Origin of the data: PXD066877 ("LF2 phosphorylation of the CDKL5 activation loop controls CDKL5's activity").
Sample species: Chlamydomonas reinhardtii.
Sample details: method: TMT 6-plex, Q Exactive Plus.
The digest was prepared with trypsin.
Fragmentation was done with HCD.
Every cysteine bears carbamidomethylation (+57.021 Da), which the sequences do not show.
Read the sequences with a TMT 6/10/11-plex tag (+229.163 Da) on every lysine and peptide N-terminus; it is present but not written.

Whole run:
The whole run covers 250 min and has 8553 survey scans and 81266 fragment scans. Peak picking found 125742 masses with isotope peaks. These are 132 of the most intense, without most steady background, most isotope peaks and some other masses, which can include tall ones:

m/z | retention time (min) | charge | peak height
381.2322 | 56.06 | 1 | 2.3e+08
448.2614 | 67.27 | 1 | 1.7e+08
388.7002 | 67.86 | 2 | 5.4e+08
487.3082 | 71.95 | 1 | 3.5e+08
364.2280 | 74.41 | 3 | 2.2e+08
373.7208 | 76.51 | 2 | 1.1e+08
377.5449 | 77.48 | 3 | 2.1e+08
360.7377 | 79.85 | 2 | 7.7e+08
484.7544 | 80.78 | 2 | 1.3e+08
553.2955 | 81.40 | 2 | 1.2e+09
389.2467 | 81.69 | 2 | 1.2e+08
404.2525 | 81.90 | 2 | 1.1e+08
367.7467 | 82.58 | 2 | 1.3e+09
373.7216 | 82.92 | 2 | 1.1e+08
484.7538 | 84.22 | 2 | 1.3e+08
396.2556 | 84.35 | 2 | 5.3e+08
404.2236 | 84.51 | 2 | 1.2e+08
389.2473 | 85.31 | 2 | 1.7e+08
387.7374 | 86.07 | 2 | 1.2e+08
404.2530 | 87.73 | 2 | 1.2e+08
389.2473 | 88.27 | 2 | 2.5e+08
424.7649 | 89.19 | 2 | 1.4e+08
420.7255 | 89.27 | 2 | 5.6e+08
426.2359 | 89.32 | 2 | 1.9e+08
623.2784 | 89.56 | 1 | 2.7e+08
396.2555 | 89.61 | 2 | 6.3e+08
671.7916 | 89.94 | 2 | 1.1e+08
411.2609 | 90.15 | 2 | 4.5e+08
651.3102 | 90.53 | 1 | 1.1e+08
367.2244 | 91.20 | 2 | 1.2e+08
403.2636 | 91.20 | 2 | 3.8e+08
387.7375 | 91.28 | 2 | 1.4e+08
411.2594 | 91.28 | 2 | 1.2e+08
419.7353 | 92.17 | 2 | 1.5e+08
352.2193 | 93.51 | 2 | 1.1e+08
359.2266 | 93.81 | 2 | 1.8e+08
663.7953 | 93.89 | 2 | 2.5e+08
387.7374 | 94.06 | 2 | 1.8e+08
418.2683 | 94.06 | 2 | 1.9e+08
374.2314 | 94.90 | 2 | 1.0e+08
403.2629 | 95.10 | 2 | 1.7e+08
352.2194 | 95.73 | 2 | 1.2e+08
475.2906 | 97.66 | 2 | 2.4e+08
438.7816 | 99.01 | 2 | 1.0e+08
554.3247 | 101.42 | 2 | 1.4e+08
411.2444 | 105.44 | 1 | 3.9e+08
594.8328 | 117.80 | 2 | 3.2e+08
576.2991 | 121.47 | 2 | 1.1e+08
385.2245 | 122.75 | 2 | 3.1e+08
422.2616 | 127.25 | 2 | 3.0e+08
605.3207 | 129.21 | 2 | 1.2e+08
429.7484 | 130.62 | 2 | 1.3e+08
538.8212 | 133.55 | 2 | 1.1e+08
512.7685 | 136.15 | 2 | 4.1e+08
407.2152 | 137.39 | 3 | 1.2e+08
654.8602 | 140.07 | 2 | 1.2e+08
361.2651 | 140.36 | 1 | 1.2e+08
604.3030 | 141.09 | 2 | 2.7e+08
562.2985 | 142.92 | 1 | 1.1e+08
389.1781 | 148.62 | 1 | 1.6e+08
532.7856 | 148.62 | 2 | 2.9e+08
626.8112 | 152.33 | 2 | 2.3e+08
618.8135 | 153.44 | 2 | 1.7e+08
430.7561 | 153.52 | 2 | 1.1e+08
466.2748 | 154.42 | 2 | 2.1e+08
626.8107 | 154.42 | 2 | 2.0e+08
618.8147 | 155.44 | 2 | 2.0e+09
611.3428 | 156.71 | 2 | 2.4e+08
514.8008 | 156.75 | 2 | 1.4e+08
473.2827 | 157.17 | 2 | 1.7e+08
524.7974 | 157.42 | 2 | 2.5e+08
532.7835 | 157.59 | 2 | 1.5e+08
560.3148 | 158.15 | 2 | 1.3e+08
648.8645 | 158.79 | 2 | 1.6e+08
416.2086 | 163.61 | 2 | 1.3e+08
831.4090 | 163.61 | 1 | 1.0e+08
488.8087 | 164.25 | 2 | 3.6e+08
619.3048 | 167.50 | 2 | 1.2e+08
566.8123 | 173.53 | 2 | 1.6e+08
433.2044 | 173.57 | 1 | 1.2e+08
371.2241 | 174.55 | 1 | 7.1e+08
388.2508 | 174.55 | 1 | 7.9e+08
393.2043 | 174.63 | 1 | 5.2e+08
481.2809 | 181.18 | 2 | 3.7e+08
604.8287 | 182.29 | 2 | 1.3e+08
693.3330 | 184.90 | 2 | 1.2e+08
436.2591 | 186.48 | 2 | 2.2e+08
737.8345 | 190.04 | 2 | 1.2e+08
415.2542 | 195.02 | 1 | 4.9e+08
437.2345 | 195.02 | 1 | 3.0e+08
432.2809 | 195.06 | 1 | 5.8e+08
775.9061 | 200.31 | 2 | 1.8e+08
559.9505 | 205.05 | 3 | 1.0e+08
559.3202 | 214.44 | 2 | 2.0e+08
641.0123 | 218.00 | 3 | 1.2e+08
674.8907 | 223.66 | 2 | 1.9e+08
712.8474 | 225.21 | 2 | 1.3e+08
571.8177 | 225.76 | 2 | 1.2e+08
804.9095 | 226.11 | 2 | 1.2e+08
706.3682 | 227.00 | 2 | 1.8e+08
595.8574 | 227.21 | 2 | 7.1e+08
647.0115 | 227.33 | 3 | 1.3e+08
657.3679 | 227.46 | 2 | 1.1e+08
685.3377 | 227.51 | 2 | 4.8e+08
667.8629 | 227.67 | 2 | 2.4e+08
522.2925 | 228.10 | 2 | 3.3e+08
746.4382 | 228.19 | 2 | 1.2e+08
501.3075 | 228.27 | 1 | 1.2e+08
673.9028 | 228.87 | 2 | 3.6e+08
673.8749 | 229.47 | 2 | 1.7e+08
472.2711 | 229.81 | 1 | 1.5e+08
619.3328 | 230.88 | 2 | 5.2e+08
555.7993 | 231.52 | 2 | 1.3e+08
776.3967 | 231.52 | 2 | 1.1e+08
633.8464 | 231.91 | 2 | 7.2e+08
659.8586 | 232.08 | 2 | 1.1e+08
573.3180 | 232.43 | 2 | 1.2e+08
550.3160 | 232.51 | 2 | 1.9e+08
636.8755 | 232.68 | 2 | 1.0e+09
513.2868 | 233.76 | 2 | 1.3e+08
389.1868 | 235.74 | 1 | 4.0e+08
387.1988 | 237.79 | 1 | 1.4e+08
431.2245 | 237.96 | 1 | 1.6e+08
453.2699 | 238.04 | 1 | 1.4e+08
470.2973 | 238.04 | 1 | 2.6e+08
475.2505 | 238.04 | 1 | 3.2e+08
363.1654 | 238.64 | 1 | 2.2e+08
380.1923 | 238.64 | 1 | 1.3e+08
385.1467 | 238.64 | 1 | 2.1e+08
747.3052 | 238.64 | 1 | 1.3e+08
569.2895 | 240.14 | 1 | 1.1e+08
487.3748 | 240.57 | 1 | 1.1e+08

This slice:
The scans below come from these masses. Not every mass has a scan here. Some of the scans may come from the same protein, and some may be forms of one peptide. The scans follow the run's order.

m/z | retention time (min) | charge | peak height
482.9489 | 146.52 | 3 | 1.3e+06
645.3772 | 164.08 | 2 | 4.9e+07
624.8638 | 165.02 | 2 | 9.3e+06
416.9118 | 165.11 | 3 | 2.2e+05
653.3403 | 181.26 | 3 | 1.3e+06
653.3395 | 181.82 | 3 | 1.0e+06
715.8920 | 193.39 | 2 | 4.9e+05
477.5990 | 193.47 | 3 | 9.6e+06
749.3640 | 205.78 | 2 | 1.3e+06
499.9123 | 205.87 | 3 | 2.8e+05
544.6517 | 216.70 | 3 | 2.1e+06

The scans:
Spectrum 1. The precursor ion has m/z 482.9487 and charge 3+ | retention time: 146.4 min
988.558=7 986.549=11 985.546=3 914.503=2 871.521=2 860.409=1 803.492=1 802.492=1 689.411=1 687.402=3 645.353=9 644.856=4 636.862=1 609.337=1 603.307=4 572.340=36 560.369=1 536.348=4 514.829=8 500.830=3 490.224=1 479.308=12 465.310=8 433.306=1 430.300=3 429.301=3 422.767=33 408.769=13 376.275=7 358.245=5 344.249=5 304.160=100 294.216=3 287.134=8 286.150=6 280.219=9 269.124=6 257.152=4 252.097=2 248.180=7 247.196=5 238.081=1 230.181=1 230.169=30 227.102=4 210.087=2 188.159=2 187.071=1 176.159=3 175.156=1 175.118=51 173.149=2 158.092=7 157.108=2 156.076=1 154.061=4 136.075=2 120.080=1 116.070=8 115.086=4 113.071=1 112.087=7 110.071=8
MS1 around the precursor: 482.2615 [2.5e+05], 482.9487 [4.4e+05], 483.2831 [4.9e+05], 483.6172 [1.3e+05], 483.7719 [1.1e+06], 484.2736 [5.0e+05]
Annotated peaks: 175.118 (y1) | 304.160 (y2) | 490.224 (y4) | 603.307 (y5) | 860.409 (y7) | 294.216 (b1^2+) | 358.245 (b2^2+) | 422.767 (b3^2+) | 479.308 (b4^2+) | 514.829 (b5^2+) | 572.340 (b6^2+) | 636.862 (b7^2+) | 157.108 (y1-H2O) | 158.092 (y1-NH3) | 286.150 (y2-H2O) | 287.134 (y2-NH3) | 187.071 (int(AD)) | 112.087 (imm. R-NH3) | 230.169 (whole tag)
Leading candidate: KQELADER (confidence 99%)
Protein: Trichohyalin-plectin-homology domain-containing protein (CHLRE_02g078550v5, A0A2K3E0E3)

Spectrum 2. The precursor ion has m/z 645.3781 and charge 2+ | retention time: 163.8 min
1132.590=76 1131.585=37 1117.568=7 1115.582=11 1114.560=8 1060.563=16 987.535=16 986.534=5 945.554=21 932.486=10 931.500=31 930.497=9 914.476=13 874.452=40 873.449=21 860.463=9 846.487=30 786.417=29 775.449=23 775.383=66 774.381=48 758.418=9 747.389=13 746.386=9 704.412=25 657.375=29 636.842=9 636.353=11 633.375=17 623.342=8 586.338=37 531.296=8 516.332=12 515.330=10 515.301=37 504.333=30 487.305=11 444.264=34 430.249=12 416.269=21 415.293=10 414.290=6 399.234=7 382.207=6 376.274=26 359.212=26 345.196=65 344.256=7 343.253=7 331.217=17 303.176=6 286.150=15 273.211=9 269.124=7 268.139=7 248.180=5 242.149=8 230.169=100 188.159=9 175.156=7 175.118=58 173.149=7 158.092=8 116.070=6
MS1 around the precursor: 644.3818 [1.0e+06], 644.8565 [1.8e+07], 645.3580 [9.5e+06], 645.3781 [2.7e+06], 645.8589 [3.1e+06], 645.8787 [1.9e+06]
Annotated peaks: 376.274 (y1) | 504.333 (y2) | 633.375 (y3) | 704.412 (y4) | 775.449 (y5) | 846.487 (y6) | 945.554 (y7) | 345.196 (b1) | 444.264 (b2) | 515.301 (b3) | 586.338 (b4) | 657.375 (b5) | 786.417 (b6) | 914.476 (b7) | 758.418 (y5-NH3) | 416.269 (a2) | 487.305 (a3) | 242.149 (int(VAA)) | 230.169 (whole tag)
Leading candidate: DVAAAEQK (confidence 99%)
Protein: Trichohyalin-plectin-homology domain-containing protein (CHLRE_02g078550v5, A0A2K3E0E3)

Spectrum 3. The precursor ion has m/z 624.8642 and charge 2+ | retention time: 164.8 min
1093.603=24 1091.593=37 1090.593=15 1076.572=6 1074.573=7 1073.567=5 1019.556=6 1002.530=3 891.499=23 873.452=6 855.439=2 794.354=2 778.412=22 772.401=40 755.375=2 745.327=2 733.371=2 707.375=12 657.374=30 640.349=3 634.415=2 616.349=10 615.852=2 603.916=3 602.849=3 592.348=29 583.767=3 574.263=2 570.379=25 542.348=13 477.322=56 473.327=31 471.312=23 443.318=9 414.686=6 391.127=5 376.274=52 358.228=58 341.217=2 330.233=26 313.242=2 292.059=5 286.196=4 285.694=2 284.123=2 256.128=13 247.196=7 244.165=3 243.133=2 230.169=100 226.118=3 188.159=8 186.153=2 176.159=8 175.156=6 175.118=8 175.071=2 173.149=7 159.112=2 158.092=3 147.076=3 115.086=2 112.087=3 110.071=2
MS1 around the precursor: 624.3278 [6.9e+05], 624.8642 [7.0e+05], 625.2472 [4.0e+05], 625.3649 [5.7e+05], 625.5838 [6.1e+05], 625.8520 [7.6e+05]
Annotated peaks: 376.274 (y1) | 477.322 (y2) | 592.348 (y3) | 707.375 (y4) | 778.412 (y5) | 891.499 (y6) | 358.228 (b1) | 471.312 (b2) | 542.348 (b3) | 657.374 (b4) | 772.401 (b5) | 873.452 (b6) | 640.349 (b4-NH3) | 755.375 (b5-NH3) | 855.439 (b6-H2O) | 330.233 (a1) | 443.318 (a2) | 615.852 (p-H2O^2+) | 616.349 (p-NH3^2+) | 230.169 (whole tag)
Leading candidate: QLADDTK (confidence 99%)
Protein: Trichohyalin-plectin-homology domain-containing protein (CHLRE_02g078550v5, A0A2K3E0E3)

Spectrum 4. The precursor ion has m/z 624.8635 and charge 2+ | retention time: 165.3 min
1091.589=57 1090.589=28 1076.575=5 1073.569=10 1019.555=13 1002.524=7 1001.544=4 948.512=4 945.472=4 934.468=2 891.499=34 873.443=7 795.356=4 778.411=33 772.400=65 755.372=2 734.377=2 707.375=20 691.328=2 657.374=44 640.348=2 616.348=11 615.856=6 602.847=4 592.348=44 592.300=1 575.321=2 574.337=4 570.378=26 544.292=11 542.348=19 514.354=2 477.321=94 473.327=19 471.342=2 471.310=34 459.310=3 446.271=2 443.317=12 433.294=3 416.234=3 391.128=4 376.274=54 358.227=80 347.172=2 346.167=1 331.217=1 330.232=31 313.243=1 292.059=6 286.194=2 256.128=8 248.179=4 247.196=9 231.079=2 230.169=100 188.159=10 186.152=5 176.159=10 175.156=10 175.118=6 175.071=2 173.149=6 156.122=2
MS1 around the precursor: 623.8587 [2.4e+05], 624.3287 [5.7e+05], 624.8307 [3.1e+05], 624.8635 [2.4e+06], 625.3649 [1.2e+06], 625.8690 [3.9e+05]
The same precursor as scan 3. Recurring here: that scan's b5, b6, y1, y2, y3, y4, y5 and y6.
Annotated peaks: 376.274 (y1) | 477.321 (y2) | 592.348 (y3) | 707.375 (y4) | 778.411 (y5) | 891.499 (y6) | 358.227 (b1) | 471.310 (b2) | 542.348 (b3) | 657.374 (b4) | 772.400 (b5) | 873.443 (b6) | 459.310 (y2-H2O) | 574.337 (y3-H2O) | 575.321 (y3-NH3) | 640.348 (b4-NH3) | 755.372 (b5-NH3) | 330.232 (a1) | 443.317 (a2) | 514.354 (a3) | 615.856 (p-H2O^2+) | 616.348 (p-NH3^2+) | 230.169 (whole tag)
Leading candidate: QLADDTK (confidence 99%)
Protein: Trichohyalin-plectin-homology domain-containing protein (CHLRE_02g078550v5, A0A2K3E0E3)

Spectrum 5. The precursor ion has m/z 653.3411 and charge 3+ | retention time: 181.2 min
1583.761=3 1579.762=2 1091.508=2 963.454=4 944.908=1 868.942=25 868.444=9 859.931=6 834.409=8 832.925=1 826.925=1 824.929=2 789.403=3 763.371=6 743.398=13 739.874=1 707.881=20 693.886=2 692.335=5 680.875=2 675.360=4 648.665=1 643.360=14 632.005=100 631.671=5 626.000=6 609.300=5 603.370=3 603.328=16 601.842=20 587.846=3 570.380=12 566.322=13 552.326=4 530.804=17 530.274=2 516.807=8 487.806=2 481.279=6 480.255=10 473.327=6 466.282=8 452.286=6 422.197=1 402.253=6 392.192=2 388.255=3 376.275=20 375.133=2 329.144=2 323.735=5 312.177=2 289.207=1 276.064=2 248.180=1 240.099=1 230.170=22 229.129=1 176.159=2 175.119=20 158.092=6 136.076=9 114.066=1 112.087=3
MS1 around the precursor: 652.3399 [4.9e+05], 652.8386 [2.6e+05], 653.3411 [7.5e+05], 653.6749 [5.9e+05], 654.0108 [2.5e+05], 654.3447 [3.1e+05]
Annotated peaks: 175.119 (y1) | 480.255 (y4) | 609.300 (y5) | 402.253 (b3^2+) | 466.282 (b4^2+) | 530.804 (b5^2+) | 566.322 (b6^2+) | 601.842 (b7^2+) | 675.360 (b8^2+) | 739.874 (b9^2+) | 158.092 (y1-NH3) | 229.129 (y2-NH3) | 392.192 (y3-NH3) | 692.335 (y6-CH4SO) | 763.371 (y7-CH4SO) | 834.409 (y8-CH4SO) | 963.454 (y9-CH4SO) | 1091.508 (y10-CH4SO) | 289.207 (a1) | 632.005 (p-CH4SO^3+) | 329.144 (int(QEA)) | 112.087 (imm. R-NH3) | 136.076 (imm. Y) | 230.170 (whole tag)
Leading candidate: SKEQEAAM(ox)EAYAR (confidence 99%)
Protein: Trichohyalin-plectin-homology domain-containing protein (CHLRE_02g078550v5, A0A2K3E0E3)

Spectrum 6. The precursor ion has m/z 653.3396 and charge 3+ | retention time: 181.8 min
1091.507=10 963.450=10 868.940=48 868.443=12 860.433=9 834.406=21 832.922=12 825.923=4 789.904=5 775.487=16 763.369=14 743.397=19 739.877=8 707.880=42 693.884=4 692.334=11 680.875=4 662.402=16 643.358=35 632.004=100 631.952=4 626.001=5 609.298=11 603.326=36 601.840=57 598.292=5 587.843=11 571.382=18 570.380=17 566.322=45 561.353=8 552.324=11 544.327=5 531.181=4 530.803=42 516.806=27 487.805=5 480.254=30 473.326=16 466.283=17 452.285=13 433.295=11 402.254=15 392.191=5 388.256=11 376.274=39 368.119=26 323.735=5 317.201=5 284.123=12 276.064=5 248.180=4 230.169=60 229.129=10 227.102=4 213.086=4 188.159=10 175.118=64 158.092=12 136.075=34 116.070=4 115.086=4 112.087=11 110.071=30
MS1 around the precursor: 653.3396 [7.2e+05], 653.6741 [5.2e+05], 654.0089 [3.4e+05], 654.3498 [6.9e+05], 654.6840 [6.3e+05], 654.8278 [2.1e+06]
The same precursor as scan 5. The peaks in common include that scan's b4^2+, b5^2+, b6^2+, b7^2+, b9^2+, y1, y4 and y5.
Annotated peaks: 175.118 (y1) | 480.254 (y4) | 609.298 (y5) | 317.201 (b1) | 402.254 (b3^2+) | 466.283 (b4^2+) | 530.803 (b5^2+) | 566.322 (b6^2+) | 601.840 (b7^2+) | 739.877 (b9^2+) | 158.092 (y1-NH3) | 229.129 (y2-NH3) | 392.191 (y3-NH3) | 692.334 (y6-CH4SO) | 763.369 (y7-CH4SO) | 834.406 (y8-CH4SO) | 963.450 (y9-CH4SO) | 1091.507 (y10-CH4SO) | 632.004 (p-CH4SO^3+) | 112.087 (imm. R-NH3) | 136.075 (imm. Y) | 230.169 (whole tag)
Leading candidate: SKEQEAAM(ox)EAYAR (confidence 99%)
Protein: Trichohyalin-plectin-homology domain-containing protein (CHLRE_02g078550v5, A0A2K3E0E3)

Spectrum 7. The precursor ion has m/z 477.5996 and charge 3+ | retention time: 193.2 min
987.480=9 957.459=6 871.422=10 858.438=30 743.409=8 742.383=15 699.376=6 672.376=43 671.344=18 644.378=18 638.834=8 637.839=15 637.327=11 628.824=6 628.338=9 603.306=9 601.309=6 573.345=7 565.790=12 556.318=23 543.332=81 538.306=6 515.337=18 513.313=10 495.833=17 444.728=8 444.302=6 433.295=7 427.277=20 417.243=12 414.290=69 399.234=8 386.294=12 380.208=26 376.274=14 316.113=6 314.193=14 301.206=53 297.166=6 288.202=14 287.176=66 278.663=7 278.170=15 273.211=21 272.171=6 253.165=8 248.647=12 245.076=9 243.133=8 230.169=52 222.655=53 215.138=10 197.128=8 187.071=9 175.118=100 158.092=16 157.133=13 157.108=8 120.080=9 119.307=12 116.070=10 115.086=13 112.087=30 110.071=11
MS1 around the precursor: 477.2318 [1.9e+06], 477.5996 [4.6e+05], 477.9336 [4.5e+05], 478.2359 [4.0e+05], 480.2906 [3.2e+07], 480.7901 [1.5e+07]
Annotated peaks: 175.118 (y1) | 444.302 (y3) | 222.655 (y3^2+) | 573.345 (y4) | 287.176 (y4^2+) | 380.208 (y6^2+) | 444.728 (y7^2+) | 565.790 (y9^2+) | 301.206 (b1) | 414.290 (b2) | 543.332 (b3) | 672.376 (b4) | 743.409 (b5) | 858.438 (b6) | 987.480 (b7) | 157.108 (y1-H2O) | 158.092 (y1-NH3) | 314.193 (y2-NH3) | 427.277 (y3-NH3) | 556.318 (y4-NH3) | 278.170 (y4-H2O^2+) | 278.663 (y4-NH3^2+) | 671.344 (y5-NH3) | 742.383 (y6-NH3) | 871.422 (y7-NH3) | 273.211 (a1) | 386.294 (a2) | 515.337 (a3) | 644.378 (a4) | 187.071 (int(AD)) | 215.138 (int(LE-CO)) | 243.133 (int(LE)) | 245.076 (int(DE)) | 316.113 (int(EAD)) | 399.234 (int(ELR)) | 112.087 (imm. R-NH3) | 230.169 (whole tag)
Leading candidate: ALEEADELRR (confidence 99%)
Protein: Trichohyalin-plectin-homology domain-containing protein (CHLRE_02g078550v5, A0A2K3E0E3)

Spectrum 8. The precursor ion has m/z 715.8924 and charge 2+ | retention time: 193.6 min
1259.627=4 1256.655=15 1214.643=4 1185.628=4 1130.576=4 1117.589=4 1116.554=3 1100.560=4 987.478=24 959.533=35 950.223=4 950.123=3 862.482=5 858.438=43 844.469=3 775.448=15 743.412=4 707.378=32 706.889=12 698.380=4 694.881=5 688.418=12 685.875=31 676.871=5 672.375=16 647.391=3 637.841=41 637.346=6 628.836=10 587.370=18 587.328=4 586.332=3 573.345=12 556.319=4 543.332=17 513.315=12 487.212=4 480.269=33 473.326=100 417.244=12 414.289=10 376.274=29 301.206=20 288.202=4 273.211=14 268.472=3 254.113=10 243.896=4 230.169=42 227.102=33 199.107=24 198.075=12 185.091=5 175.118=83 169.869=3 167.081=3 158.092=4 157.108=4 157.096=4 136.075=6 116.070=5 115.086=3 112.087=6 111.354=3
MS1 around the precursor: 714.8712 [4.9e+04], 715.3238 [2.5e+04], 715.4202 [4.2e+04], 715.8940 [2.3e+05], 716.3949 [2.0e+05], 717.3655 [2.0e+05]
The same neutral mass as scan 7, in a different charge state and at about the same time. The peaks in common include scan 7's b2, b3, b4, b5, b6, b7, y1 and y4.
Annotated peaks: 175.118 (y1) | 573.345 (y4) | 1130.576 (y9) | 301.206 (b1) | 414.289 (b2) | 543.332 (b3) | 672.375 (b4) | 743.412 (b5) | 858.438 (b6) | 987.478 (b7) | 1100.560 (b8) | 1256.655 (b9) | 628.836 (b9^2+) | 157.108 (y1-H2O) | 158.092 (y1-NH3) | 556.319 (y4-NH3) | 273.211 (a1) | 706.889 (p-H2O^2+) | 707.378 (p-NH3^2+) | 112.087 (imm. R-NH3) | 230.169 (whole tag)
Leading candidate: ALEEADELRR (confidence 99%)
Protein: Trichohyalin-plectin-homology domain-containing protein (CHLRE_02g078550v5, A0A2K3E0E3)

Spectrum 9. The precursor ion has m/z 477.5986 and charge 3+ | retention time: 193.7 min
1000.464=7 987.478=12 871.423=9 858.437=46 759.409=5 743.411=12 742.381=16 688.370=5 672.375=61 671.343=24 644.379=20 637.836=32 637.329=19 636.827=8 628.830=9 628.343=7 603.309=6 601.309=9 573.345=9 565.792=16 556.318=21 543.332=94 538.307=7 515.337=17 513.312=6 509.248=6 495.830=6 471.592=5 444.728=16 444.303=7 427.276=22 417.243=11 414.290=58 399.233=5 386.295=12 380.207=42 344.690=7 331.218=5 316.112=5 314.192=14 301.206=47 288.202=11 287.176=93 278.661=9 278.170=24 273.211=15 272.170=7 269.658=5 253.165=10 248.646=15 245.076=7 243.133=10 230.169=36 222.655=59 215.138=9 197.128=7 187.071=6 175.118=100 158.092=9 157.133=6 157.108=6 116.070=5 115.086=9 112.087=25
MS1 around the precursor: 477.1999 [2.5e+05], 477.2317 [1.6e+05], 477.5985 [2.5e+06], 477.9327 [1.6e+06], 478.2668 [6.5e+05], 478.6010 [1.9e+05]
Same precursor as scan 7. Shared peaks include scan 7's y1, y3, y3^2+, y4, y4^2+, y6^2+, y7^2+ and y9^2+.
Annotated peaks: 175.118 (y1) | 331.218 (y2) | 444.303 (y3) | 222.655 (y3^2+) | 573.345 (y4) | 287.176 (y4^2+) | 688.370 (y5) | 344.690 (y5^2+) | 759.409 (y6) | 380.207 (y6^2+) | 444.728 (y7^2+) | 509.248 (y8^2+) | 565.792 (y9^2+) | 301.206 (b1) | 414.290 (b2) | 543.332 (b3) | 672.375 (b4) | 743.411 (b5) | 858.437 (b6) | 987.478 (b7) | 628.830 (b9^2+) | 157.108 (y1-H2O) | 158.092 (y1-NH3) | 314.192 (y2-NH3) | 427.276 (y3-NH3) | 556.318 (y4-NH3) | 278.170 (y4-H2O^2+) | 278.661 (y4-NH3^2+) | 671.343 (y5-NH3) | 742.381 (y6-NH3) | 871.423 (y7-NH3) | 1000.464 (y8-NH3) | 273.211 (a1) | 386.295 (a2) | 515.337 (a3) | 644.379 (a4) | 471.592 (p-H2O^3+) | 187.071 (int(AD)) | 215.138 (int(LE-CO)) | 243.133 (int(LE)) | 245.076 (int(DE)) | 316.112 (int(EAD)) | 399.233 (int(ELR)) | 112.087 (imm. R-NH3) | 230.169 (whole tag)
Leading candidate: ALEEADELRR (confidence 99%)
Protein: Trichohyalin-plectin-homology domain-containing protein (CHLRE_02g078550v5, A0A2K3E0E3)

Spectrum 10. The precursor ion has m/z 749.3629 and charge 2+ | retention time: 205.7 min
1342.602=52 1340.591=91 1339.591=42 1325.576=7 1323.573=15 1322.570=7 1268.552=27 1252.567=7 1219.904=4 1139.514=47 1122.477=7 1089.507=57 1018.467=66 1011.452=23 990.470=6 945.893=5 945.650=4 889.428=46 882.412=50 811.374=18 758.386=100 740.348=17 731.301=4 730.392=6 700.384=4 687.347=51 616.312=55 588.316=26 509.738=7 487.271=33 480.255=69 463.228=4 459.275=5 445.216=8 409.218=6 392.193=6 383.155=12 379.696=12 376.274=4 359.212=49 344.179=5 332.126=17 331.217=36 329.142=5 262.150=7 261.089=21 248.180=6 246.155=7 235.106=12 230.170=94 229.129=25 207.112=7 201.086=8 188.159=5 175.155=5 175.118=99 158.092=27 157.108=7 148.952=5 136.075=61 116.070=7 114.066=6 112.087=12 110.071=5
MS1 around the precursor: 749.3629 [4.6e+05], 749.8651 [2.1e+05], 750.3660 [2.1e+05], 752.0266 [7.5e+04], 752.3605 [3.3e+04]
Annotated peaks: 175.118 (y1) | 246.155 (y2) | 409.218 (y3) | 480.255 (y4) | 811.374 (y7) | 882.412 (y8) | 1011.452 (y9) | 1139.514 (y10) | 359.212 (b1) | 487.271 (b2) | 616.312 (b3) | 687.347 (b4) | 758.386 (b5) | 889.428 (b6) | 1018.467 (b7) | 1089.507 (b8) | 1252.567 (b9) | 157.108 (y1-H2O) | 158.092 (y1-NH3) | 229.129 (y2-NH3) | 392.193 (y3-NH3) | 463.228 (y4-NH3) | 1122.477 (y10-NH3) | 331.217 (a1) | 459.275 (a2) | 588.316 (a3) | 730.392 (a5) | 990.470 (a7) | 201.086 (int(EA)) | 207.112 (int(AY-CO)) | 235.106 (int(AY)) | 261.089 (int(ME)) | 329.142 (int(QEA)) | 332.126 (int(AME)) | 112.087 (imm. R-NH3) | 136.075 (imm. Y) | 230.170 (whole tag)
Leading candidate: EQEAAMEAYAR (confidence 99%)
Protein: Trichohyalin-plectin-homology domain-containing protein (CHLRE_02g078550v5, A0A2K3E0E3)

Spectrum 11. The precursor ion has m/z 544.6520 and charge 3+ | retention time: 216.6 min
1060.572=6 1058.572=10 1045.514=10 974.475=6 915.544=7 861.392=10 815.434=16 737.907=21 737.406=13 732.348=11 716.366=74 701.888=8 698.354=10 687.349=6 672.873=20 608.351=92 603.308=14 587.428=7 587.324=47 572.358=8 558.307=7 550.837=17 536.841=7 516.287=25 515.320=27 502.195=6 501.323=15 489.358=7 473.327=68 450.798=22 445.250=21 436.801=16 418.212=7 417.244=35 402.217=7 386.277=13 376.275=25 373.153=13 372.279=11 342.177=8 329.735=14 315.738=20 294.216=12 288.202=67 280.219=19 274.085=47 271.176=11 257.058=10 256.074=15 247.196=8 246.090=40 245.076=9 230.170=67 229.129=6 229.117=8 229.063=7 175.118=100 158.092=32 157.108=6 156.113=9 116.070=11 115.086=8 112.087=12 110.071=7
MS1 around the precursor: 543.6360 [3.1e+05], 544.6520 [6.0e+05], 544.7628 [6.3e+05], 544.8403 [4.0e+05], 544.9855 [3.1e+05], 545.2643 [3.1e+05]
Annotated peaks: 175.118 (y1) | 288.202 (y2) | 417.244 (y3) | 603.308 (y5) | 732.348 (y6) | 861.392 (y7) | 974.475 (y8) | 1045.514 (y9) | 587.428 (b1) | 294.216 (b1^2+) | 329.735 (b2^2+) | 386.277 (b3^2+) | 450.798 (b4^2+) | 515.320 (b5^2+) | 550.837 (b6^2+) | 608.351 (b7^2+) | 672.873 (b8^2+) | 157.108 (y1-H2O) | 158.092 (y1-NH3) | 271.176 (y2-NH3) | 112.087 (imm. R-NH3) | 230.170 (whole tag)
Leading candidate: KALEEADELR (confidence 99%)
Protein: Trichohyalin-plectin-homology domain-containing protein (CHLRE_02g078550v5, A0A2K3E0E3)

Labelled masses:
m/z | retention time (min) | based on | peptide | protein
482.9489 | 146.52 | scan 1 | KQELADER | Trichohyalin-plectin-homology domain-containing protein (A0A2K3E0E3)
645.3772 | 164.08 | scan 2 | DVAAAEQK | Trichohyalin-plectin-homology domain-containing protein (A0A2K3E0E3)
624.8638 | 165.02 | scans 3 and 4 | QLADDTK | Trichohyalin-plectin-homology domain-containing protein (A0A2K3E0E3)
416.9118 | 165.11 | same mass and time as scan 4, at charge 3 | QLADDTK | Trichohyalin-plectin-homology domain-containing protein (A0A2K3E0E3)
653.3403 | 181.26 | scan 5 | SKEQEAAM(ox)EAYAR | Trichohyalin-plectin-homology domain-containing protein (A0A2K3E0E3)
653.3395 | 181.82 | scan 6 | SKEQEAAM(ox)EAYAR | Trichohyalin-plectin-homology domain-containing protein (A0A2K3E0E3)
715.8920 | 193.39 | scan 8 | ALEEADELRR | Trichohyalin-plectin-homology domain-containing protein (A0A2K3E0E3)
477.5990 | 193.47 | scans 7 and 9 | ALEEADELRR | Trichohyalin-plectin-homology domain-containing protein (A0A2K3E0E3)
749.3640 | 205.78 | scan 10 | EQEAAMEAYAR | Trichohyalin-plectin-homology domain-containing protein (A0A2K3E0E3)
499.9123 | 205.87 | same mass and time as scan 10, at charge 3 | EQEAAMEAYAR | Trichohyalin-plectin-homology domain-containing protein (A0A2K3E0E3)
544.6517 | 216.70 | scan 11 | KALEEADELR | Trichohyalin-plectin-homology domain-containing protein (A0A2K3E0E3)

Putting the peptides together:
- Scans 1, 2, 3, 4, 5, 6, 7, 8, 9, 10 and 11: 7 peptides of Trichohyalin-plectin-homology domain-containing protein (CHLRE_02g078550v5, A0A2K3E0E3). These scans cover residues 202-212, 223-229, 246-258, 260-267 and 307-314 of its 462 residues.